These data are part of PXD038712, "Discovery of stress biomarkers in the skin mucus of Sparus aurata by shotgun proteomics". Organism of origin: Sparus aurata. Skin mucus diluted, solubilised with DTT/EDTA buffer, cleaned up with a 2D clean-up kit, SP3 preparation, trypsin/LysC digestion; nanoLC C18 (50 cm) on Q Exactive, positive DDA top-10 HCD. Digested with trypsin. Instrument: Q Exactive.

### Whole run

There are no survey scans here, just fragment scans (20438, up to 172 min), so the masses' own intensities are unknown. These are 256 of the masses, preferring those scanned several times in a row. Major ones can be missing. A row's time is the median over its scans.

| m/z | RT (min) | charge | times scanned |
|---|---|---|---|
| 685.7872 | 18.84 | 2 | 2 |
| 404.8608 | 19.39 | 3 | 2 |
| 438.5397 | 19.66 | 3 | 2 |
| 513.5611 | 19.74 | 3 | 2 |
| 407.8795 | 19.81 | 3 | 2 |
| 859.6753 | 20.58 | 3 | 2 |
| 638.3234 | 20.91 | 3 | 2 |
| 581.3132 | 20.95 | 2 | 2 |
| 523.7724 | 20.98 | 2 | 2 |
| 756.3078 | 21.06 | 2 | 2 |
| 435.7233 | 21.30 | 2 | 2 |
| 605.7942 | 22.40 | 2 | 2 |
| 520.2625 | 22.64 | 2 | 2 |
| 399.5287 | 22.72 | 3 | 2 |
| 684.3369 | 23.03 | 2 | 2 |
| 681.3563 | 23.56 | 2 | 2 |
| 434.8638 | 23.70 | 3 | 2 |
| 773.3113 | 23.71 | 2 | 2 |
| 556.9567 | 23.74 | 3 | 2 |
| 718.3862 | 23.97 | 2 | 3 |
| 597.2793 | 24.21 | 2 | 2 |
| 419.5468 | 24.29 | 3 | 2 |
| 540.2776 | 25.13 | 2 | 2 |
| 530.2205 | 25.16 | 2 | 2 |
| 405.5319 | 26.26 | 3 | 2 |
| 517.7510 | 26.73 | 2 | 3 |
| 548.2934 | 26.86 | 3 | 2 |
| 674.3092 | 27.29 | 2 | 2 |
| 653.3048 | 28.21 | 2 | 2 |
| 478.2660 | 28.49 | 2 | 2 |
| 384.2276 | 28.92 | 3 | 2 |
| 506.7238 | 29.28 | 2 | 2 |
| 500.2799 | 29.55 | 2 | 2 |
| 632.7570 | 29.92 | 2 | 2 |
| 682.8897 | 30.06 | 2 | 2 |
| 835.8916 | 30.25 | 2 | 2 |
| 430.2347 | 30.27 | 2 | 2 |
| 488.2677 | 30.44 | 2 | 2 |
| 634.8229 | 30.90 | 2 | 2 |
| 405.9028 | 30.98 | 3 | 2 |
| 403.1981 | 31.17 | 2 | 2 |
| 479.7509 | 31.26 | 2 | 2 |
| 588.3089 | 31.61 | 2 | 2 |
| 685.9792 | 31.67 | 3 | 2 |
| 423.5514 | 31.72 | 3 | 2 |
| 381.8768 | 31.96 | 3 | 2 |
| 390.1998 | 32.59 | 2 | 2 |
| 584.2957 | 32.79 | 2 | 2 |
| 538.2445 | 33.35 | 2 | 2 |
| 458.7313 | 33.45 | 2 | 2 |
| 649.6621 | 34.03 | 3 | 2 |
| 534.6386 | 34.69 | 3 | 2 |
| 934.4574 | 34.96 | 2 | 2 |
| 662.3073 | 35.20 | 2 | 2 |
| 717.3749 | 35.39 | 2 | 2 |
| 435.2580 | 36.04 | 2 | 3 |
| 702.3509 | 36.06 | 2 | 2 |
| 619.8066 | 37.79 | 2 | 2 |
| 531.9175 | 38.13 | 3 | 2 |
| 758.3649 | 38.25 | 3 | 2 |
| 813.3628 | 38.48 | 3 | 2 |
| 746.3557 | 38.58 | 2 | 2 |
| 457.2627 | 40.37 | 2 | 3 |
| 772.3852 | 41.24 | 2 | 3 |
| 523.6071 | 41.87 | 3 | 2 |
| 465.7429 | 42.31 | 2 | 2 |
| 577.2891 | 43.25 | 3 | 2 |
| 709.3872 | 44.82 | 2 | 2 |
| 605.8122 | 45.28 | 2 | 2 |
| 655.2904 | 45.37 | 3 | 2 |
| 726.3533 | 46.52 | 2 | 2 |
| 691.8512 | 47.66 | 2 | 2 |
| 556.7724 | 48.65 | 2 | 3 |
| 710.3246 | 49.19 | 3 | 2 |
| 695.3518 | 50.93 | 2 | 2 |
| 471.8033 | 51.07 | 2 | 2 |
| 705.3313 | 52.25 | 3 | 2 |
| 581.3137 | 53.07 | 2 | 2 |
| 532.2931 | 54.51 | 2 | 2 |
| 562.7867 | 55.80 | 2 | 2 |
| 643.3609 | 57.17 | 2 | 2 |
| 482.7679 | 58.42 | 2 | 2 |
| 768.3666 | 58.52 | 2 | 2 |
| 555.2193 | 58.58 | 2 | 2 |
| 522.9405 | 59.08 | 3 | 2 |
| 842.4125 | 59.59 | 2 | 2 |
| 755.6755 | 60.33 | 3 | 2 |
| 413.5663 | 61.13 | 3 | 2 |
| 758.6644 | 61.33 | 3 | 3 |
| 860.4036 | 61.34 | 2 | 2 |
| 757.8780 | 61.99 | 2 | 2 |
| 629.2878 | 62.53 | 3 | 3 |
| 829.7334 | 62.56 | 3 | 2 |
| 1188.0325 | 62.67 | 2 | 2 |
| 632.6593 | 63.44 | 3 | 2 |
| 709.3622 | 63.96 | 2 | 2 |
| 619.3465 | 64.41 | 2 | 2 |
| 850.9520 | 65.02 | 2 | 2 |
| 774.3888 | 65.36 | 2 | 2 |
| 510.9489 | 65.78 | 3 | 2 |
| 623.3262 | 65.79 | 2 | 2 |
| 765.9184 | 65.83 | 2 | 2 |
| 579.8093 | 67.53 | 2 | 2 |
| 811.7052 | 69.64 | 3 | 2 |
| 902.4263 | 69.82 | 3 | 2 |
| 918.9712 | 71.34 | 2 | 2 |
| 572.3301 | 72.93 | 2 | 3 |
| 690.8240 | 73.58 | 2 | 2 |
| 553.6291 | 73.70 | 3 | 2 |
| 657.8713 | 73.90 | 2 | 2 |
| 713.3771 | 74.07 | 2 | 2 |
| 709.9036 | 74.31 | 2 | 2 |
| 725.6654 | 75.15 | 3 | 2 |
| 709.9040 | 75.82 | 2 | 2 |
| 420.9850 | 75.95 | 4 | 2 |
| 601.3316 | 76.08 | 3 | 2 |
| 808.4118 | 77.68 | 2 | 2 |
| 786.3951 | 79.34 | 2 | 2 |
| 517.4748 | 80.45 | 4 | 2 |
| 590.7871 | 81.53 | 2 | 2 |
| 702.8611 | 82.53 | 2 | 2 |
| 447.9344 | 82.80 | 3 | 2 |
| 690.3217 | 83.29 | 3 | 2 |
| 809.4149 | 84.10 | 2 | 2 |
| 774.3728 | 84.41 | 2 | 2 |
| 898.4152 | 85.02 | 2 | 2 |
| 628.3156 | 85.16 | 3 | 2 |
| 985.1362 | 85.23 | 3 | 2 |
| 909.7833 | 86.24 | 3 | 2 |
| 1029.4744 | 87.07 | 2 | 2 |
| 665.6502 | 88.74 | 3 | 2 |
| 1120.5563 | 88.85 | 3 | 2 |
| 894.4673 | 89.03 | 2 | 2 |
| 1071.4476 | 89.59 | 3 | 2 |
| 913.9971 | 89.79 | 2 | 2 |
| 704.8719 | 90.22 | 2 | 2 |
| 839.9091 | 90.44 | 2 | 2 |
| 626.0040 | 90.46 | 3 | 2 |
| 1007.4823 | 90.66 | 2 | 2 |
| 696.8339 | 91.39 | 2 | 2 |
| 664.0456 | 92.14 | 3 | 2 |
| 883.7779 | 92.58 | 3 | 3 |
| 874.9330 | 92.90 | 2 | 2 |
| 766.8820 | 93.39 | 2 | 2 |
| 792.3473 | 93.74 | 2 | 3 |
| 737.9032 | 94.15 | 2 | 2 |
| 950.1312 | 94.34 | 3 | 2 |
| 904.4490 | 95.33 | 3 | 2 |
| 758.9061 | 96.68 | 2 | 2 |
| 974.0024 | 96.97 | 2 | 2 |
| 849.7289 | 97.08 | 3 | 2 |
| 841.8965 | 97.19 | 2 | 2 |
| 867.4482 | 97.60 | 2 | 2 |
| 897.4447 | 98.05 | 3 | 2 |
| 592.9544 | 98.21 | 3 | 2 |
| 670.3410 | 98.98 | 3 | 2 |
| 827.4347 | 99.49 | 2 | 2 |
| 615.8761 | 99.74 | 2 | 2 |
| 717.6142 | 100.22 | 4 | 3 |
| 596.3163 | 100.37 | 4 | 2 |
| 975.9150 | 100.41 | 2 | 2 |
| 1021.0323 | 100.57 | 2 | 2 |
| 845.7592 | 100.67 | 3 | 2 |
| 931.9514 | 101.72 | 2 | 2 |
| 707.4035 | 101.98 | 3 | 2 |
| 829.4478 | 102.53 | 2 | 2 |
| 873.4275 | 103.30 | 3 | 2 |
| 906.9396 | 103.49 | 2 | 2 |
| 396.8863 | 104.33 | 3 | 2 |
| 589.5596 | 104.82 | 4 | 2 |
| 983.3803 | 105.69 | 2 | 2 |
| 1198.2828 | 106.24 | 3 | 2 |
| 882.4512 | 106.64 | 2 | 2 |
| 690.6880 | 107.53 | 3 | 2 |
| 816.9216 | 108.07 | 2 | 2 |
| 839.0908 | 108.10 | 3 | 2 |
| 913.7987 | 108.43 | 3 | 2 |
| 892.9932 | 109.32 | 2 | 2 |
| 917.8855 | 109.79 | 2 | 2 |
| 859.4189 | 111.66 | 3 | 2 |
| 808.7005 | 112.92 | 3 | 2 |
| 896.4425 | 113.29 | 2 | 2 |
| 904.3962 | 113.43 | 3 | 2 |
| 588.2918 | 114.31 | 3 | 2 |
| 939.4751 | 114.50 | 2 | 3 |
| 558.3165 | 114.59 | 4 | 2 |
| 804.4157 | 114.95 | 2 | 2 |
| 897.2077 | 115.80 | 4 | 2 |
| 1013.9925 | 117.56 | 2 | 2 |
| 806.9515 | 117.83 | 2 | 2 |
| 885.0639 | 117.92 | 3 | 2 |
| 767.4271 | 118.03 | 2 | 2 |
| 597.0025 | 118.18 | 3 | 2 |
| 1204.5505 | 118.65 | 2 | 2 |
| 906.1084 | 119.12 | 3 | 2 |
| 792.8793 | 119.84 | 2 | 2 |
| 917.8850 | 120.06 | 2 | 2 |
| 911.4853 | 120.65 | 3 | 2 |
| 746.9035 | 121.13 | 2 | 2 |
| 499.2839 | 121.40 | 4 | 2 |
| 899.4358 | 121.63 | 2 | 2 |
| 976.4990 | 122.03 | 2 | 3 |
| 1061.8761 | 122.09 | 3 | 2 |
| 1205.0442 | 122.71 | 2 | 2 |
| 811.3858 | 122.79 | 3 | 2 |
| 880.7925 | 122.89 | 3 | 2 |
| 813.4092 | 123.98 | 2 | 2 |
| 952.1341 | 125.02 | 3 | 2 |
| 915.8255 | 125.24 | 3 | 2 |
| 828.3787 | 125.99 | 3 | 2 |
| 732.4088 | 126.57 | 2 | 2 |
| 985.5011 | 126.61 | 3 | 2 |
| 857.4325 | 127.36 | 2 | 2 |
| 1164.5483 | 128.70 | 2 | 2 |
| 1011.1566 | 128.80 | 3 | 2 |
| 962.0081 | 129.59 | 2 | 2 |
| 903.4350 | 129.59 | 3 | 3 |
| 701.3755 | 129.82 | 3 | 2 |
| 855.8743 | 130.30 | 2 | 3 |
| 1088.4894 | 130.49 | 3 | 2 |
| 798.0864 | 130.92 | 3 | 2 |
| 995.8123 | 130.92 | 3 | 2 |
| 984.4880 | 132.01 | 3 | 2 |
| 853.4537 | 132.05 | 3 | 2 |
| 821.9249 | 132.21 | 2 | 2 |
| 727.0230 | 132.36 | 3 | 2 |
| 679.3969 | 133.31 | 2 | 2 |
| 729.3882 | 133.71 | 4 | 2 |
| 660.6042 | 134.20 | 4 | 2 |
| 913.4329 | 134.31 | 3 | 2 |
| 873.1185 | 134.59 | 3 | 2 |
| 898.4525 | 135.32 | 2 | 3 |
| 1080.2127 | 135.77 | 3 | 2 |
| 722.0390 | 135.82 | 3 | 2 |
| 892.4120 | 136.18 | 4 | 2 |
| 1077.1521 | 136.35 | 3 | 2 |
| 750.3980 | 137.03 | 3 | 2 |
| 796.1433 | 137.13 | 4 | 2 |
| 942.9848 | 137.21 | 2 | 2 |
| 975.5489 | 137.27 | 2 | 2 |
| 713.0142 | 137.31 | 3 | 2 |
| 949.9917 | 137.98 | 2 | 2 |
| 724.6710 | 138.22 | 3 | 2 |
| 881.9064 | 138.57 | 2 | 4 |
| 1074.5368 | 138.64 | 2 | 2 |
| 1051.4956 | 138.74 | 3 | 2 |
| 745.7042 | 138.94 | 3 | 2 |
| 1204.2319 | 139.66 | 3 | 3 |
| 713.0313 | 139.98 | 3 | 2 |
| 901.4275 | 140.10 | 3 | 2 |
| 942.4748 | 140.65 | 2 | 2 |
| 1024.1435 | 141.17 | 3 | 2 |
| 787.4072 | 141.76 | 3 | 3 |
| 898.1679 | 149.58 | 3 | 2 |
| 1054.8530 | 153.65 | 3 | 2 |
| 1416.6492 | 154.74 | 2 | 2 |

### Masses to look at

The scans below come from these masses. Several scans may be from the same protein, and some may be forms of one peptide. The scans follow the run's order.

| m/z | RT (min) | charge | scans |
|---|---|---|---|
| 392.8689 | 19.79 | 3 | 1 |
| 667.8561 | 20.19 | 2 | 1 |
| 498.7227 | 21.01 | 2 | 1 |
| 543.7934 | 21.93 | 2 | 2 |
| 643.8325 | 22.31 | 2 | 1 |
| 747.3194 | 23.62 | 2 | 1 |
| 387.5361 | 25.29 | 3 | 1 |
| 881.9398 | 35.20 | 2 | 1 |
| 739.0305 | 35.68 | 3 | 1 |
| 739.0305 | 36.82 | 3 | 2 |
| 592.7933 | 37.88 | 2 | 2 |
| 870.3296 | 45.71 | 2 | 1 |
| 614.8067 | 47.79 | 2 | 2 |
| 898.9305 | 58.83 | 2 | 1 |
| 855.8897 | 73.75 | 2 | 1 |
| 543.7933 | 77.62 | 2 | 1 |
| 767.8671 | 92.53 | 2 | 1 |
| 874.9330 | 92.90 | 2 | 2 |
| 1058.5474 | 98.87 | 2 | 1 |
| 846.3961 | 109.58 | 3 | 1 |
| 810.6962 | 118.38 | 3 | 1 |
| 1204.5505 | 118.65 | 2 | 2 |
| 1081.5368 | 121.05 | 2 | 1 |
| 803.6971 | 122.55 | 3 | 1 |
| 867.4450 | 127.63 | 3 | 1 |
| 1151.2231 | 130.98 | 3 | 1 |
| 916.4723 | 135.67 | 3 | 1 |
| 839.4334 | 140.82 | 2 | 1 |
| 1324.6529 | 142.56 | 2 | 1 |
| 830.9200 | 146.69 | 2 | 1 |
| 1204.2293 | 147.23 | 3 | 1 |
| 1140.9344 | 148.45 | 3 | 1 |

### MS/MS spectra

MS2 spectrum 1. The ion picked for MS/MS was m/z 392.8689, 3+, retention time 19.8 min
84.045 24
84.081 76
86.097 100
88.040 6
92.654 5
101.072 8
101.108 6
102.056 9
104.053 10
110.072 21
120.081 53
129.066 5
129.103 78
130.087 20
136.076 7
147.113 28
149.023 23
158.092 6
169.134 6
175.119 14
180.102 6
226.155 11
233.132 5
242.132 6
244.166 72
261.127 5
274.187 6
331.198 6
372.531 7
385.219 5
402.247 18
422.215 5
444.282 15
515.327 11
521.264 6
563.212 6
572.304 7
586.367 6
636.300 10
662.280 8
Identified fragments: 84.081 imm(K-NH3), 86.097 imm(L/I), 88.040 imm(D), 101.108 imm(K), 104.053 imm(M), 129.103 y1-H2O, 130.087 y1-NH3, 147.113 y1, 226.155 y2-H2O, 244.166 y2, 444.282 y4, 662.280 b6
Sequence: VKGDM[+15.9949]DASLPK (prob. 90%)

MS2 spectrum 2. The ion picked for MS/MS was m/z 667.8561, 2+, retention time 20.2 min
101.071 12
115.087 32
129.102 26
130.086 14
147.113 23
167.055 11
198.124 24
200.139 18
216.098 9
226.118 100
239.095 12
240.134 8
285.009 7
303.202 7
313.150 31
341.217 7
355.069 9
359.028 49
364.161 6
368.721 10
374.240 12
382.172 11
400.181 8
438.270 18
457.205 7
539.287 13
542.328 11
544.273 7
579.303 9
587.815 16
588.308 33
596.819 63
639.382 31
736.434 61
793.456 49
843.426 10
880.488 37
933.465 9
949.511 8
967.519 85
Identified fragments: 101.071 imm(Q), 115.087 a2, 129.102 y1-H2O, 130.086 y1-NH3, 147.113 y1, 198.124 internal PQ-CO, 216.098 internal QS, 226.118 internal PQ, 240.134 b3, 303.202 y3, 313.150 internal PQS, 368.721 y8++, 374.240 y4, 400.181 internal PQSS, 457.205 internal PQSSG, 539.287 y12-H2O++, 542.328 y6, 587.815 y13-H2O++, 588.308 y13-NH3++, 596.819 y13++, 639.382 y7, 736.434 y8, 793.456 y9, 880.488 y10, 949.511 y11-H2O, 967.519 y11
Sequence: AAPQSSGPPPAAGVK (prob. 99%)

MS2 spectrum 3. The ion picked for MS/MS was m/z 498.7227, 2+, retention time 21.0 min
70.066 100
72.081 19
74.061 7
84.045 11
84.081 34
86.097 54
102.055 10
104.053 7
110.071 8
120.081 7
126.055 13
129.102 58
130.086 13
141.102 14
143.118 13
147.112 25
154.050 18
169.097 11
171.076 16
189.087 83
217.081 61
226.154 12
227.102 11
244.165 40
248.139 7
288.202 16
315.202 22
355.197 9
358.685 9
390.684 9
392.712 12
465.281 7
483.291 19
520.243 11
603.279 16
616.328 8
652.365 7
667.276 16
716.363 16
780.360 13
Identified fragments: 70.066 imm(P), 84.045 imm(E-H2O), 84.081 imm(K-NH3), 86.097 imm(L/I), 102.055 imm(E), 104.053 imm(M), 129.102 y1-H2O, 130.086 y1-NH3, 147.112 y1, 189.087 a2, 217.081 b2, 226.154 y2-H2O, 227.102 internal EP, 244.165 y2, 355.197 y3-H2O, 358.685 y6-CH4SO++, 390.684 y6++, 520.243 y4, 603.279 y5-CH4SO, 667.276 y5, 716.363 y6-CH4SO, 780.360 y6
Sequence: SELM[+15.9949]M[+15.9949]EPK (prob. 99%)

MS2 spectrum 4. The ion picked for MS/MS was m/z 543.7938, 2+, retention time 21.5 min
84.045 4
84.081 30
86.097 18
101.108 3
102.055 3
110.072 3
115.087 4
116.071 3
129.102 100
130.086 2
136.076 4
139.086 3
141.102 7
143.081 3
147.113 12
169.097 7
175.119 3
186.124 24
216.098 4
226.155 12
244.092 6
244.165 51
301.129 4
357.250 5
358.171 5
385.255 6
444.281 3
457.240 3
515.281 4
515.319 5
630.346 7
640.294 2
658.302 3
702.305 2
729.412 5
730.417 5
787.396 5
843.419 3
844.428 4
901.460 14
Identified fragments: 84.081 imm(K-NH3), 86.097 imm(L/I), 101.108 imm(K), 129.102 y1-H2O, 130.086 y1-NH3, 147.113 y1, 169.097 b2-NH3, 186.124 b2, 226.155 y2-H2O, 244.165 y2, 357.250 y3, 358.171 b4, 444.281 y4, 457.240 b5, 515.281 y10++, 515.319 y5, 630.346 y6, 729.412 y7, 843.419 b9, 901.460 y9
Sequence: GKGDVDASLPK (prob. 99%)

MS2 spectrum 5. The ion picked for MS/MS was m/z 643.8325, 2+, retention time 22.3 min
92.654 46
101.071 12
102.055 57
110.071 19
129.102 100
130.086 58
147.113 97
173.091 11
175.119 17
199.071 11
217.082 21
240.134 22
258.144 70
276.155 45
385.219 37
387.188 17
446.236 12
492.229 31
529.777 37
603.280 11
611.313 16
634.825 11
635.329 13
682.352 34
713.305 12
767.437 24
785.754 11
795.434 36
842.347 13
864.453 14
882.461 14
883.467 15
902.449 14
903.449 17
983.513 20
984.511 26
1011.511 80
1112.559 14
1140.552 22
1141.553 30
Identified fragments: 102.055 imm(E), 129.102 y1-H2O, 130.086 y1-NH3, 147.113 y1, 199.071 internal SE-H2O, 217.082 internal SE, 258.144 y2-H2O, 276.155 y2, 385.219 b3, 387.188 y3-H2O, 492.229 y4, 529.777 y9++, 611.313 b5, 634.825 precursor-H2O++, 635.329 precursor-H2O++ isotope, 682.352 b6, 767.437 a7, 795.434 b7, 864.453 b8-H2O, 882.461 b8, 883.467 b8 isotope, 902.449 y8, 983.513 a9, 1011.511 b9, 1112.559 a10, 1140.552 b10, 1141.553 b10 isotope
Sequence: IDRPEAISEEK (prob. 99%)

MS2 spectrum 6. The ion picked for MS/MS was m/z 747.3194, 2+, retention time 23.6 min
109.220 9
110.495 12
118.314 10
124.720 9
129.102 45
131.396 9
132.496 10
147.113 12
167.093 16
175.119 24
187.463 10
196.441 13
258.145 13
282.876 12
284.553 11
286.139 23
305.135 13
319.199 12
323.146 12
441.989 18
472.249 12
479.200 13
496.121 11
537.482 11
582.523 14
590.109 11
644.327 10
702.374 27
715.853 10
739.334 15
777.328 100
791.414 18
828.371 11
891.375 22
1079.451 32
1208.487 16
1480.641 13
Identified fragments: 175.119 y1, 258.145 a3, 286.139 b3, 479.200 y4, 777.328 y7, 891.375 y8, 1079.451 y10, 1208.487 y11
Sequence: DGLESTNPSNGC[+57.0215]SR (prob. 90%)

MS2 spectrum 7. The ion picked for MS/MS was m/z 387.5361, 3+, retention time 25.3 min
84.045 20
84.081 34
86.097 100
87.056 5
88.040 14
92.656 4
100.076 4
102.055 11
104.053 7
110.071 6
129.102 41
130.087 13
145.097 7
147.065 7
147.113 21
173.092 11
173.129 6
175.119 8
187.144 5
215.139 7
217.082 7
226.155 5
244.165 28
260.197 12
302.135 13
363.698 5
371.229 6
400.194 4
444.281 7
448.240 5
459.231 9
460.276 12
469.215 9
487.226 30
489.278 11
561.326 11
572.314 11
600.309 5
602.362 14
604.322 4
Compared with scan 1, the neutral mass is about 16.00 Da lighter. Recurring here: scan 1's y1, y2 and y4.
Identified fragments: 84.081 imm(K-NH3), 86.097 imm(L/I), 88.040 imm(D), 104.053 imm(M), 129.102 y1-H2O, 130.087 y1-NH3, 147.113 y1, 226.155 y2-H2O, 244.165 y2, 444.281 y4, 459.231 b9++
Sequence: VKGDMDASLPK (prob. 90%)

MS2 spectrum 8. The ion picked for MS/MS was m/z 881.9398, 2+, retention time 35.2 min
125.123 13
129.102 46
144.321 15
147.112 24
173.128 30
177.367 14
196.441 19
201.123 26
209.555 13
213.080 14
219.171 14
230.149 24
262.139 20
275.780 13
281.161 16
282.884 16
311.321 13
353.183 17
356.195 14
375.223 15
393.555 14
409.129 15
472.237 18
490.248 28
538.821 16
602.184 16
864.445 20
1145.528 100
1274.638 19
Identified fragments: 129.102 y1-H2O, 147.112 y1, 173.128 a2, 201.123 b2, 230.149 internal TK, 262.139 y2, 375.223 y3, 472.237 b5-H2O, 490.248 b5, 1145.528 y10
Sequence: SLTSTKPTVNEDDLDK (prob. 90%)

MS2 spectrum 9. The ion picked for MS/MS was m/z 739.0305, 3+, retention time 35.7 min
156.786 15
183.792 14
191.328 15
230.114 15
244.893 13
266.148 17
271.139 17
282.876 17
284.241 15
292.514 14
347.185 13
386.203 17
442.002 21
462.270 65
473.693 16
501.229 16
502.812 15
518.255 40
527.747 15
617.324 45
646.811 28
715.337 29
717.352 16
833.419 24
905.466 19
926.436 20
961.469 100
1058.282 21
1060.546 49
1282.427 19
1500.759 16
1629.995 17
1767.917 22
Identified fragments: 230.114 internal TQ, 271.139 b3, 386.203 y3-H2O, 501.229 y4-NH3, 518.255 y4, 617.324 y5, 715.337 b7, 833.419 y7, 926.436 b9, 961.469 y9, 1060.546 y10, 1500.759 y14
Sequence: AAQNSKDPNTQVGACIVNQEK (prob. 90%)

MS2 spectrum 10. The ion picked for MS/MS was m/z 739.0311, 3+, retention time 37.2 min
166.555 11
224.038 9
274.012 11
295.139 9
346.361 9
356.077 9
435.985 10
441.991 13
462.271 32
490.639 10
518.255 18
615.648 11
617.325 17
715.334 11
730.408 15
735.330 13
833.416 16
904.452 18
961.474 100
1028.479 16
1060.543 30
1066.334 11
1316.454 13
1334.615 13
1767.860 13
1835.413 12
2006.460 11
The same precursor as scan 9, but 2 min later. Shared peaks include that scan's b7, y4, y5, y7, y9 and y10.
Identified fragments: 518.255 y4, 617.325 y5, 715.334 b7, 730.408 y6, 833.416 y7, 904.452 y8, 961.474 y9, 1060.543 y10
Sequence: AAQNSKDPNTQVGACIVNQEK (prob. 90%)

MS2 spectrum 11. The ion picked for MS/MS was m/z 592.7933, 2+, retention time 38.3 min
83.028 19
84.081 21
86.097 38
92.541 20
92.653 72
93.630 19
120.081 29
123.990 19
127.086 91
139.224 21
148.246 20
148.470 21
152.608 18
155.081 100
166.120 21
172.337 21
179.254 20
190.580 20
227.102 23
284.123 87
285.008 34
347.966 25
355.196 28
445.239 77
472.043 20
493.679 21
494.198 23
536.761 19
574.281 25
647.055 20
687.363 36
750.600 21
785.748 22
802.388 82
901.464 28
Identified fragments: 84.081 imm(K-NH3), 86.097 imm(L/I), 127.086 a2, 155.081 b2, 227.102 internal PE, 284.123 b3, 445.239 y5, 574.281 y6, 687.363 y7, 802.388 y8, 901.464 y9
Sequence: GPEVDIEGPSGK (prob. 99%)

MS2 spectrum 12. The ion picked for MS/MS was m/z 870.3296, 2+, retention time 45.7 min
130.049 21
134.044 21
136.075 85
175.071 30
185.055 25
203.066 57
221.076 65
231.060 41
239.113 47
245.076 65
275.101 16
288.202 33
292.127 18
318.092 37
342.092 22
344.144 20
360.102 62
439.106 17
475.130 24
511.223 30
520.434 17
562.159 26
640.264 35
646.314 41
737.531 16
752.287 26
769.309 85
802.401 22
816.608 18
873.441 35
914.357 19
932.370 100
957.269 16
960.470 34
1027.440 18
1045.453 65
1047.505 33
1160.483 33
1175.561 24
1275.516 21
Identified fragments: 134.044 y1, 136.075 imm(Y), 203.066 y2-H2O, 221.076 y2, 231.060 internal DD, 239.113 b2, 245.076 internal DE, 318.092 y3-H2O, 342.092 internal DDE-H2O, 344.144 internal LDD, 360.102 internal DDE, 475.130 internal DDED, 511.223 b5, 562.159 y5-H2O, 640.264 b6, 752.287 b7-NH3, 769.309 b7, 914.357 b8-H2O, 932.370 b8, 1027.440 b9-H2O, 1045.453 b9, 1160.483 b10, 1275.516 b11
Sequence: THSNAEEYLDDEDSD (prob. 99%)

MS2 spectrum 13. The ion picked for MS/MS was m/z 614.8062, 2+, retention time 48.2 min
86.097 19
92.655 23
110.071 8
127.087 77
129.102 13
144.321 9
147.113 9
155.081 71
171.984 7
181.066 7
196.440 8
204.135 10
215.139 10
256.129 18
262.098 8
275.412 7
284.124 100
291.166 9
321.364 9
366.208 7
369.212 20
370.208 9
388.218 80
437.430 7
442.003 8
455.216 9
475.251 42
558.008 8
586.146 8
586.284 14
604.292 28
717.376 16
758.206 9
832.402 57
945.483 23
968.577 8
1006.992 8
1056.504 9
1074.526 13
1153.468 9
Identified fragments: 86.097 imm(L/I), 127.087 a2, 129.102 y1-H2O, 147.113 y1, 155.081 b2, 204.135 y2, 256.129 a3, 284.124 b3, 291.166 y3, 370.208 y4-H2O, 388.218 y4, 455.216 internal PEID, 475.251 y5, 586.284 y6-H2O, 604.292 y6, 717.376 y7, 832.402 y8, 945.483 y9, 1074.526 y10
Sequence: GPEIDIESPSGK (prob. 99%)

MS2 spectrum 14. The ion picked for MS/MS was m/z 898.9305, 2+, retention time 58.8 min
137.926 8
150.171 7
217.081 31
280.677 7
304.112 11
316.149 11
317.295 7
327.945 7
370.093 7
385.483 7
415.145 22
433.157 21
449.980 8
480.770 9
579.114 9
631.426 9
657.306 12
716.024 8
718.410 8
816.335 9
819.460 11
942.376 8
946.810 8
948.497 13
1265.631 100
Identified fragments: 217.081 b2, 304.112 b3, 316.149 internal SEV, 415.145 b4-H2O, 433.157 b4, 718.410 y8, 819.460 y9, 948.497 y10, 1265.631 y13
Sequence: TDSEVPGYETGGTVSGIK (prob. 90%)

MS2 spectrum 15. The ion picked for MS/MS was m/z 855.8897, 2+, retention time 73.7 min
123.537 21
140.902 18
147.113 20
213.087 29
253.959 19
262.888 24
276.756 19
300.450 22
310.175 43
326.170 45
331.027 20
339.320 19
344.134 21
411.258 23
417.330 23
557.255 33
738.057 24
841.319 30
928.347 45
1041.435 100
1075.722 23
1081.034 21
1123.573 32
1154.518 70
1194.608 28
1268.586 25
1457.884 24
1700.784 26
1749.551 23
Identified fragments: 147.113 y1, 213.087 internal PD, 310.175 y2, 326.170 internal PDI, 557.255 b6, 841.319 y7, 928.347 y8, 1041.435 y9, 1154.518 y10
Sequence: GSSPDIILSGDDEDYK (prob. 90%)

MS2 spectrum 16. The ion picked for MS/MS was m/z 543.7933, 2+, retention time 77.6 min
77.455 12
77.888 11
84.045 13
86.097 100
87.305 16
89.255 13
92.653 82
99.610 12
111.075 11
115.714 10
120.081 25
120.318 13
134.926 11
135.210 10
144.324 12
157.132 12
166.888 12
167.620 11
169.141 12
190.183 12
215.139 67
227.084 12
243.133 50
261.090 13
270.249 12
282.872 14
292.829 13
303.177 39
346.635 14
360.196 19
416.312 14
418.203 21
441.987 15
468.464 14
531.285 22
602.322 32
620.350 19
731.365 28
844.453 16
Identified fragments: 84.045 imm(E-H2O), 86.097 imm(L/I), 215.139 a2, 243.133 b2, 303.177 y3, 418.203 y4, 531.285 y5, 602.322 y6, 731.365 y7, 844.453 y8
Sequence: ELLEALDAGR (prob. 99%)

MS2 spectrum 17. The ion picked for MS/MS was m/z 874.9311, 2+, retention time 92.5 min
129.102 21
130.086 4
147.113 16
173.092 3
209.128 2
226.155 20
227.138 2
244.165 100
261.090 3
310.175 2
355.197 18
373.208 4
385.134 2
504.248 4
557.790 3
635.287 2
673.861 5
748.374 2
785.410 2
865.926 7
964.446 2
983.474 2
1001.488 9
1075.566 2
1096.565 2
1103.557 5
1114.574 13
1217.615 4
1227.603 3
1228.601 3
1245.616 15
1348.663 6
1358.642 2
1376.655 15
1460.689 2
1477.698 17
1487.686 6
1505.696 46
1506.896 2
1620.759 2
Identified fragments: 129.102 y1-H2O, 130.086 y1-NH3, 147.113 y1, 173.092 a2, 226.155 y2-H2O, 227.138 y2-NH3, 244.165 y2, 261.090 internal ME, 355.197 y3-H2O, 373.208 y3, 385.134 b4-H2O, 504.248 y4, 557.790 b10++, 635.287 y5, 673.861 y11++, 748.374 y6, 785.410 b7, 865.926 precursor-H2O++, 964.446 y8, 983.474 b9-H2O, 1001.488 b9, 1096.565 b10-H2O, 1114.574 b10, 1217.615 a11, 1227.603 b11-H2O, 1228.601 b11-H2O isotope, 1245.616 b11, 1348.663 a12, 1358.642 b12-H2O, 1376.655 b12, 1477.698 a13, 1487.686 b13-H2O, 1505.696 b13
Sequence: EASDLLRSELMMEPK (prob. 99%)

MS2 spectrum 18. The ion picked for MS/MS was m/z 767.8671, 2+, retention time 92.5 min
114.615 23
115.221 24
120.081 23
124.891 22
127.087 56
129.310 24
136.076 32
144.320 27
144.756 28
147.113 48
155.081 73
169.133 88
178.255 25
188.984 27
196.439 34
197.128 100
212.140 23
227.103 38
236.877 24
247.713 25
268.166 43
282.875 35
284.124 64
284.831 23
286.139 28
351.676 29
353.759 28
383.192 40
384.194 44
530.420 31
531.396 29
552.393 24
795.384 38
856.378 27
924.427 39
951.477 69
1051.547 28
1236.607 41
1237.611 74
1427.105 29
Identified fragments: 120.081 imm(F), 127.087 a2, 147.113 y1, 155.081 b2, 284.124 b3, 383.192 b4, 795.384 y7, 924.427 y8
Sequence: GPEVDIEGSEFDIK (prob. 90%)

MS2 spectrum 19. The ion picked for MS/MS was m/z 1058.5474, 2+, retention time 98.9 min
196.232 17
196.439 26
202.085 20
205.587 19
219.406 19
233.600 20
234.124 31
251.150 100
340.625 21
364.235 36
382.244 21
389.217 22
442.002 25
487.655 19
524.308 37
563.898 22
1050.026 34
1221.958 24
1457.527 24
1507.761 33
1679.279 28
Identified fragments: 251.150 b2, 364.235 b3, 1050.026 precursor-NH3++, 1507.761 y14
Sequence: LHLGSTPNSLTESDFVTLGK (prob. 60%)

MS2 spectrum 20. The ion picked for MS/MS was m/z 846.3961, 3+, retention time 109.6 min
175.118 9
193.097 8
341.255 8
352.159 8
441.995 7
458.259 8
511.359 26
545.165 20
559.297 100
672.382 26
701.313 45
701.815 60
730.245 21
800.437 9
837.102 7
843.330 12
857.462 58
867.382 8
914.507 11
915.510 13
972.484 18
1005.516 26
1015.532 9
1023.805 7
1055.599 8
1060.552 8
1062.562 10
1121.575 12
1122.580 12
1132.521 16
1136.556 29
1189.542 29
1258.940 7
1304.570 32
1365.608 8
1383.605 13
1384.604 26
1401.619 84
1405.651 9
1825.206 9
Identified fragments: 175.118 y1, 341.255 b3, 511.359 b5, 545.165 internal PN[+0.9840]GC[+57.0215]D, 559.297 y4, 672.382 y5, 701.313 y12++, 701.815 y12++ isotope, 800.437 y6, 857.462 y7, 972.484 y8, 1005.516 b9, 1132.521 y9, 1136.556 b10, 1189.542 y10, 1304.570 y11, 1383.605 y12-H2O, 1384.604 y12-NH3, 1401.619 y12, 1405.651 b13
Sequence: KIVGIGYNC[+57.0215]MPN[+0.9840]GC[+57.0215]DGQLPWTR (prob. 99%)

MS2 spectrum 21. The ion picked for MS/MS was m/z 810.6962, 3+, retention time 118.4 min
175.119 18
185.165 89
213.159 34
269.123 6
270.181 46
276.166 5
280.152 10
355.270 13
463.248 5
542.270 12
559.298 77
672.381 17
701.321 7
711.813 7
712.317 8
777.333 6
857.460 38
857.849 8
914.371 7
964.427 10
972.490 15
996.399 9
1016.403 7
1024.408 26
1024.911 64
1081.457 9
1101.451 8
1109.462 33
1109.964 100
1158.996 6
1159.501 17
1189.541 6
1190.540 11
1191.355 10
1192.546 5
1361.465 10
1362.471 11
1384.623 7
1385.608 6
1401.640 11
Identified fragments: -
Sequence: no confident match

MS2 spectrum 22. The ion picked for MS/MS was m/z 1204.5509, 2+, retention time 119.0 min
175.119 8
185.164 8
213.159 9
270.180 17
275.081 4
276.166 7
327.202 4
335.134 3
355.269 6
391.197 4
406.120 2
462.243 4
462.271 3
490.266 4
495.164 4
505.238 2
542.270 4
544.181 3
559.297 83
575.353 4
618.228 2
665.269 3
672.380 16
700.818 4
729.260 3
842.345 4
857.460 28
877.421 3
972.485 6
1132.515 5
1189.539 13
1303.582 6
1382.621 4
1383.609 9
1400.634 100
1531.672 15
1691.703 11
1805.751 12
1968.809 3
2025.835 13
Relative to scan 20, the neutral mass is about 129.08 Da lighter. Shared peaks include that scan's y1, y4, y5, y7, y8, y9 and y10.
Identified fragments: 175.119 y1, 185.164 a2, 213.159 b2, 270.180 b3, 275.081 internal NC[+57.0215], 276.166 y2, 327.202 internal VGIG, 335.134 internal GYN, 391.197 internal GIGY, 406.120 internal NC[+57.0215]M, 462.243 y3, 495.164 internal GYNC[+57.0215], 542.270 y4-NH3, 544.181 internal PNGC[+57.0215]D, 559.297 y4, 672.380 y5, 700.818 y12++, 857.460 y7, 877.421 b8, 972.485 y8, 1132.515 y9, 1189.539 y10, 1303.582 y11, 1382.621 y12-H2O, 1383.609 y12-NH3, 1400.634 y12, 1531.672 y13, 1691.703 y14, 1805.751 y15, 1968.809 y16, 2025.835 y17
Sequence: IVGIGYNC[+57.0215]MPNGC[+57.0215]DGQLPWTR (prob. 99%)

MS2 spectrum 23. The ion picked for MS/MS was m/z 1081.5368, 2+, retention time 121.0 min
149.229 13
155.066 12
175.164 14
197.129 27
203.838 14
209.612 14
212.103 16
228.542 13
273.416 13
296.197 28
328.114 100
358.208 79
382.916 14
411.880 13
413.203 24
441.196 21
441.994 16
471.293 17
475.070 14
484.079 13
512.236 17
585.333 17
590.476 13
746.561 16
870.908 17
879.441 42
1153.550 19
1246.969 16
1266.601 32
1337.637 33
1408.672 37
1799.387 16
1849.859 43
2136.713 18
Identified fragments: 197.129 b2-H2O, 296.197 b3-H2O, 328.114 internal PDD, 358.208 y3, 413.203 internal TVPD, 441.196 internal PDDL, 471.293 y4, 512.236 internal PDDLA, 585.333 y5, 879.441 y7, 1266.601 y10, 1337.637 y11, 1408.672 y12
Sequence: LTVPDDLAANC[+57.0215]IYMNLPNK (prob. 90%)

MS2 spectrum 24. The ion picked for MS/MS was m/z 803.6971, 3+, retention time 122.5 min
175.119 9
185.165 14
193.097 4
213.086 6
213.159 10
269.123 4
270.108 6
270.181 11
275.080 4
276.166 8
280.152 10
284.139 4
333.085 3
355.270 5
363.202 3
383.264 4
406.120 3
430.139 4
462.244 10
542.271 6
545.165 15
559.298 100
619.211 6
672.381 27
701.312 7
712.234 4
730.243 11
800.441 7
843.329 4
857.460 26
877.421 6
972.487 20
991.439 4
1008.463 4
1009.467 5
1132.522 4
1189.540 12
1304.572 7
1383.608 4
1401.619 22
Relative to scan 22, the neutral mass is about 0.98 Da heavier. Shared peaks include scan 22's y2, y3, y4, y5, y7, y8, y9 and y10. Moved by the same mass, divided by the ion's charge: that scan's y11 to 1304.572, y12 to 1401.619, y12++ to 701.312.
Identified fragments: 175.119 y1, 185.165 a2, 213.086 internal PN[+0.9840], 213.159 b2, 270.108 internal PN[+0.9840]G, 270.181 b3, 275.080 internal NC[+57.0215], 276.166 y2, 280.152 y4++, 284.139 internal PW, 333.085 internal N[+0.9840]GC[+57.0215], 355.270 a4, 383.264 b4, 406.120 internal NC[+57.0215]M, 430.139 internal PN[+0.9840]GC[+57.0215], 462.244 y3, 542.271 y4-NH3, 545.165 internal PN[+0.9840]GC[+57.0215]D, 559.298 y4, 672.381 y5, 701.312 y12++, 800.441 y6, 857.460 y7, 877.421 b8, 972.487 y8, 991.439 b9-NH3, 1008.463 b9, 1009.467 b9 isotope, 1132.522 y9, 1189.540 y10, 1304.572 y11, 1383.608 y12-H2O, 1401.619 y12
Sequence: IVGIGYNC[+57.0215]MPN[+0.9840]GC[+57.0215]DGQLPWTR (prob. 99%)

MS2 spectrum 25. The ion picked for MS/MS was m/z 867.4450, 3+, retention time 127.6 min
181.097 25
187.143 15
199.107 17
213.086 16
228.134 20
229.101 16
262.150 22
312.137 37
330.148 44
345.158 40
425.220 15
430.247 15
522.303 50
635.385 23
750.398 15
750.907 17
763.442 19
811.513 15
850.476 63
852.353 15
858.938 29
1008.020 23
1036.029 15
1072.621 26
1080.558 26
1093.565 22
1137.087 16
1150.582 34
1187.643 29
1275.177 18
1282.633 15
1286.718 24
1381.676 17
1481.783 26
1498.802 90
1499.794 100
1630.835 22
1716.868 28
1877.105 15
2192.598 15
Identified fragments: 229.101 b2, 312.137 b3-H2O, 330.148 b3, 425.220 b4-H2O, 811.513 y7, 858.938 y15++, 1036.029 y19++, 1072.621 y9, 1187.643 y10, 1286.718 y11, 1481.783 y13-NH3, 1498.802 y13, 1499.794 y13 isotope, 1716.868 y15
Sequence: MPTISGPSLSMPDVDFNLRGPQLK (prob. 90%)
Likely interfering peptide: MVNISEQFGPTDMGNESQIFISR (3+), giving 262.150 y2, 345.158 b3, 522.303 y4, 635.385 y5, 763.442 y6, 850.476 y7, 1093.565 y9, 1150.582 y10

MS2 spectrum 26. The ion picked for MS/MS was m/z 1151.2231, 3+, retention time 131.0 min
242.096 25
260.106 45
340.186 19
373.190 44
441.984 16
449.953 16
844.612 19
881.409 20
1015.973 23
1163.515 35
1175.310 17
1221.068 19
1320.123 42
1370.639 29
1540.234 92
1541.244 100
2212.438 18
Identified fragments: 242.096 b2-H2O, 260.106 b2, 340.186 internal LPE, 373.190 b3, 881.409 y8, 1163.515 y21++, 1221.068 b22-NH3++, 1320.123 y24++, 1370.639 y25++, 1540.234 y28++
Sequence: QMLPELTSLLTNPREMGNSDETIASTC[+57.0215]STVR (prob. 60%)

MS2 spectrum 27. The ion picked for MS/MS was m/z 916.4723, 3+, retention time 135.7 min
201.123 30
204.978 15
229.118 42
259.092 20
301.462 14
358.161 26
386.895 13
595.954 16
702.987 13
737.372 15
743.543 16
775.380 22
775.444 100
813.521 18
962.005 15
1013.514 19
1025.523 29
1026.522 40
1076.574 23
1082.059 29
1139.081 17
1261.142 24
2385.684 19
Identified fragments: 201.123 a2, 229.118 b2, 259.092 internal EE, 358.161 b3, 775.444 y7, 1025.523 y18++, 1076.574 y10, 1082.059 y19++, 1139.081 y20++
Sequence: VEELNLEGLQQRFDVSDPAVFVSR (prob. 90%)

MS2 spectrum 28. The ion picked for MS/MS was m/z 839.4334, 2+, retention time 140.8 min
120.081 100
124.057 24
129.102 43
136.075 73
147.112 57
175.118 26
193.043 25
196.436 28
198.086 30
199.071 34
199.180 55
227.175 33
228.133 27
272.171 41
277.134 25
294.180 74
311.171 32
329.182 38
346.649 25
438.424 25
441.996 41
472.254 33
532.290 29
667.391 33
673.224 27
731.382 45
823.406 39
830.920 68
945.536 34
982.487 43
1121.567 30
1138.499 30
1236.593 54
Identified fragments: 120.081 imm(F), 129.102 y1-H2O, 147.112 y1, 198.086 b2-H2O, 199.071 b2-NH3, 294.180 y2, 311.171 b3-H2O, 329.182 b3, 830.920 precursor-NH3++, 1121.567 y9, 1236.593 y10
Sequence: QSLLDLARDWGEFK (prob. 90%)

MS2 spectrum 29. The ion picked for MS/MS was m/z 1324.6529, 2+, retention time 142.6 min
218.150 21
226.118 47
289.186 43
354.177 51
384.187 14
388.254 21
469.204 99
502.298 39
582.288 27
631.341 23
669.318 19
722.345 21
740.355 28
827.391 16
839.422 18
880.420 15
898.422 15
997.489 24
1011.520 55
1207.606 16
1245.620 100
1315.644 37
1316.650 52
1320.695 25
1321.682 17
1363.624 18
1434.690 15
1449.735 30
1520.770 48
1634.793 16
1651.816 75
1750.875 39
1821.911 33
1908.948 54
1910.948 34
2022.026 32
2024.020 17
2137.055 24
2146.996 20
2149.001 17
Identified fragments: 218.150 y2, 226.118 internal PQ, 289.186 y3, 354.177 internal PQQ, 384.187 b4, 388.254 y4, 469.204 internal PQQD, 502.298 y5, 582.288 internal PQQDL, 631.341 y6, 669.318 internal PQQDLS, 722.345 b7-H2O, 740.355 b7, 827.391 b8, 880.420 b9-H2O, 898.422 b9, 997.489 b10, 1011.520 y18++, 1207.606 y10, 1245.620 y22++, 1315.644 precursor-H2O++, 1320.695 y11, 1449.735 y12, 1520.770 y13, 1634.793 y14-NH3, 1651.816 y14, 1750.875 y15, 1821.911 y16, 1908.948 y17, 2022.026 y18, 2137.055 y19, 2146.996 b19
Sequence: ASPQQDLSAVMAEIREQYENVAAK (prob. 99%)

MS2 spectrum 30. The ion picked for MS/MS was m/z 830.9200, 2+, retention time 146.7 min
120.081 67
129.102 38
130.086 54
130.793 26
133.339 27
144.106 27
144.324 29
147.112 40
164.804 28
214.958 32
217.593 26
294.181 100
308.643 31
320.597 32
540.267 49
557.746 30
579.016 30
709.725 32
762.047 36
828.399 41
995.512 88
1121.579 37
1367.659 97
Compared with scan 28, this peptide measures about 17.03 Da lighter. The peaks in common include scan 28's y1, y2 and y9.
Identified fragments: 120.081 imm(F), 129.102 y1-H2O, 130.086 y1-NH3, 147.112 y1, 294.181 y2, 540.267 b5, 995.512 b9, 1121.579 y9, 1367.659 b12
Sequence: [-17.0265]-QSLLDLARDWGEFK (prob. 90%)

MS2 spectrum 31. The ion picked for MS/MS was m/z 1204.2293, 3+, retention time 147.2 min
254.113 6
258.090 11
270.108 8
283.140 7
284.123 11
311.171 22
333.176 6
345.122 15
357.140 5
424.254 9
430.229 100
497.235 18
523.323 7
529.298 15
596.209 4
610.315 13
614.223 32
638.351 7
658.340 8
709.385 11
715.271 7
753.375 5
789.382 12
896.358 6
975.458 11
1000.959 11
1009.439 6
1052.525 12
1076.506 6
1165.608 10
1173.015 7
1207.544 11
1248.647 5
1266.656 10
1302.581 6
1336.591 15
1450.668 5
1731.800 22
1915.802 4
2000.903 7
Identified fragments: 258.090 internal PC[+57.0215], 270.108 internal PGD, 283.140 internal PNA, 284.123 b3, 311.171 internal PNV, 333.176 y3, 345.122 internal PC[+57.0215]S, 357.140 internal SPGD, 424.254 internal PNVI, 430.229 y4, 497.235 b5, 523.323 internal PNVIV, 529.298 y5, 610.315 b6, 614.223 internal PC[+57.0215]SPGD, 638.351 internal PNVIVD, 658.340 y6, 709.385 b7, 789.382 y7, 975.458 y8, 1000.959 y18++, 1052.525 b10, 1076.506 y9, 1165.608 b11, 1173.015 y21++, 1207.544 y10, 1248.647 b12-H2O, 1266.656 b12, 1336.591 y11, 1731.800 y15, 2000.903 y18
Sequence: ADPNVIVDDLLTPC[+57.0215]SPGDPNAIEMTWMEVPGEK (prob. 99%)

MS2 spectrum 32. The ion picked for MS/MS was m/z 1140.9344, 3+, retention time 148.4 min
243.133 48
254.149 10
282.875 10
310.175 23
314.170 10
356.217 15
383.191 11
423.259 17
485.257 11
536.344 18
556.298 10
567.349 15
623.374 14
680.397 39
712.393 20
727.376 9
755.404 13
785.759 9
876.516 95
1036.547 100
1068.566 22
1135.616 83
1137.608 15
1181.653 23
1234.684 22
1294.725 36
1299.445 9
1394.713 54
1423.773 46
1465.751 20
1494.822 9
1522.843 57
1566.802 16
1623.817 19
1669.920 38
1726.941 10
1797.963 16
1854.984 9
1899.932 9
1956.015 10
Identified fragments: 243.133 b2, 254.149 internal PVG, 310.175 y2, 314.170 internal LEA, 356.217 b3, 423.259 y3, 485.257 b4, 536.344 y4, 556.298 b5, 567.349 internal PVGSLL, 623.374 y5, 680.397 y6, 712.393 b13++, 876.516 y8, 1036.547 y9, 1068.566 b10, 1135.616 y10, 1181.653 b11, 1234.684 y11, 1294.725 b12, 1394.713 y12, 1423.773 b13, 1465.751 y13, 1522.843 b14, 1566.802 y14, 1623.817 y15, 1669.920 b15, 1726.941 b16, 1797.963 b17, 1854.984 b18
Sequence: ELLEALDAGRILEVFGAGTAC[+57.0215]VVC[+57.0215]PVGSLLYK (prob. 95%)

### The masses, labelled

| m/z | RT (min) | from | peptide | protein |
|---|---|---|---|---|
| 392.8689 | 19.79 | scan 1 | VKGDM[+15.9949]DASLPK | AHNAK |
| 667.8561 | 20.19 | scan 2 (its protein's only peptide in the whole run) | AAPQSSGPPPAAGVK | SF3A2 (rests on one peptide) |
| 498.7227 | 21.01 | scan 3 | SELM[+15.9949]M[+15.9949]EPK | EF-hand domain-containing protein (A0A671W847) |
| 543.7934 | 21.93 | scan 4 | GKGDVDASLPK | AHNAK |
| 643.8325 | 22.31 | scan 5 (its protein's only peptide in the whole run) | IDRPEAISEEK | sar1b (rests on one peptide) |
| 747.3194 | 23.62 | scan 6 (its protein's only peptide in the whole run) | DGLESTNPSNGC[+57.0215]SR | TTC39A (rests on one peptide) |
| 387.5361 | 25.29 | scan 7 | VKGDMDASLPK | AHNAK |
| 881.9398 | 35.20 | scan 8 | SLTSTKPTVNEDDLDK | a variant or close relative of VPS4B |
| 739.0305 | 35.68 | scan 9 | AAQNSKDPNTQVGACIVNQEK | Deoxycytidylate deaminase (A0A671W2G8) |
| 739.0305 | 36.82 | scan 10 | AAQNSKDPNTQVGACIVNQEK | Deoxycytidylate deaminase (A0A671W2G8) |
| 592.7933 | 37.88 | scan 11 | GPEVDIEGPSGK | AHNAK |
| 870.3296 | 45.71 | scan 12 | THSNAEEYLDDEDSD | OSTF1 |
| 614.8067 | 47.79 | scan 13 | GPEIDIESPSGK | AHNAK |
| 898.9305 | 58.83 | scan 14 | TDSEVPGYETGGTVSGIK | AHNAK |
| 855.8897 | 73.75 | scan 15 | GSSPDIILSGDDEDYK | AHNAK |
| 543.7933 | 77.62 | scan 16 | ELLEALDAGR | BCAT2 |
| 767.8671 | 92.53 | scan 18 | GPEVDIEGSEFDIK | AHNAK |
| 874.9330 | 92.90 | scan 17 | EASDLLRSELMMEPK | EF-hand domain-containing protein (A0A671W847) |
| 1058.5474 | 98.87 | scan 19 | LHLGSTPNSLTESDFVTLGK (uncertain) | VPS4B, if the peptide is right |
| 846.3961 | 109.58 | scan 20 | KIVGIGYNC[+57.0215]MPN[+0.9840]GC[+57.0215]DGQLPWTR | Deoxycytidylate deaminase (A0A671W2G8) |
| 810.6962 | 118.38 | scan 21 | not assigned | - |
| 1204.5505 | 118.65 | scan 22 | IVGIGYNC[+57.0215]MPNGC[+57.0215]DGQLPWTR | Deoxycytidylate deaminase (A0A671W2G8) |
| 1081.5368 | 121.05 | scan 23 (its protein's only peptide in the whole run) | LTVPDDLAANC[+57.0215]IYMNLPNK | DDAH1 (rests on one peptide) |
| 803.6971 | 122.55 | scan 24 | IVGIGYNC[+57.0215]MPN[+0.9840]GC[+57.0215]DGQLPWTR | Deoxycytidylate deaminase (A0A671W2G8) |
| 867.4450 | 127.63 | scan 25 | MPTISGPSLSMPDVDFNLRGPQLK | AHNAK |
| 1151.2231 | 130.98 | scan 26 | QMLPELTSLLTNPREMGNSDETIASTC[+57.0215]STVR (uncertain) | PKP1, if the peptide is right |
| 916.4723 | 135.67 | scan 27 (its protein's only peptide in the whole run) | VEELNLEGLQQRFDVSDPAVFVSR | NIBAN2 (rests on one peptide) |
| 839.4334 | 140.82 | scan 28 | QSLLDLARDWGEFK | BCAT2 |
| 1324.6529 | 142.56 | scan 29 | ASPQQDLSAVMAEIREQYENVAAK | krt94 (or a close relative) |
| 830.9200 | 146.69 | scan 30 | [-17.0265]-QSLLDLARDWGEFK | BCAT2 |
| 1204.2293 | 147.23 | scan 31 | ADPNVIVDDLLTPC[+57.0215]SPGDPNAIEMTWMEVPGEK | VPS4B |
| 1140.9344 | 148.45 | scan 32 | ELLEALDAGRILEVFGAGTAC[+57.0215]VVC[+57.0215]PVGSLLYK | BCAT2 |

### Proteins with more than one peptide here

- Scans 1, 4, 7, 11, 13, 14, 15, 18 and 25: 8 peptides of AHNAK nucleoprotein (AHNAK, A0A671VWS5). These scans cover residues 53-68, 388-405, 1022-1033, 1063-1073, 1182-1192, 2079-2092, 2259-2270 and 5224-5247 of its 6582 residues.
- Scans 3 and 17: 2 peptides of EF-hand domain-containing protein (A0A671W847). These scans cover residues 32-46 of its 88 residues.
- Scans 8 and 31: 2 peptides of vesicle-fusing ATPase (VPS4B, A0A671YY05) or of its close relatives. Scan 19 may belong here too.
- Scans 9, 10, 20, 22 and 24: 3 peptides of Deoxycytidylate deaminase (LOC115581070, A0A671W2G8). These scans cover residues 11-53 of its 141 residues.
- Scans 16, 28, 30 and 32: 3 peptides of Branched-chain-amino-acid aminotransferase (BCAT2, A0A671XCP9). These scans cover residues 296-309 and 319-350 of its 390 residues.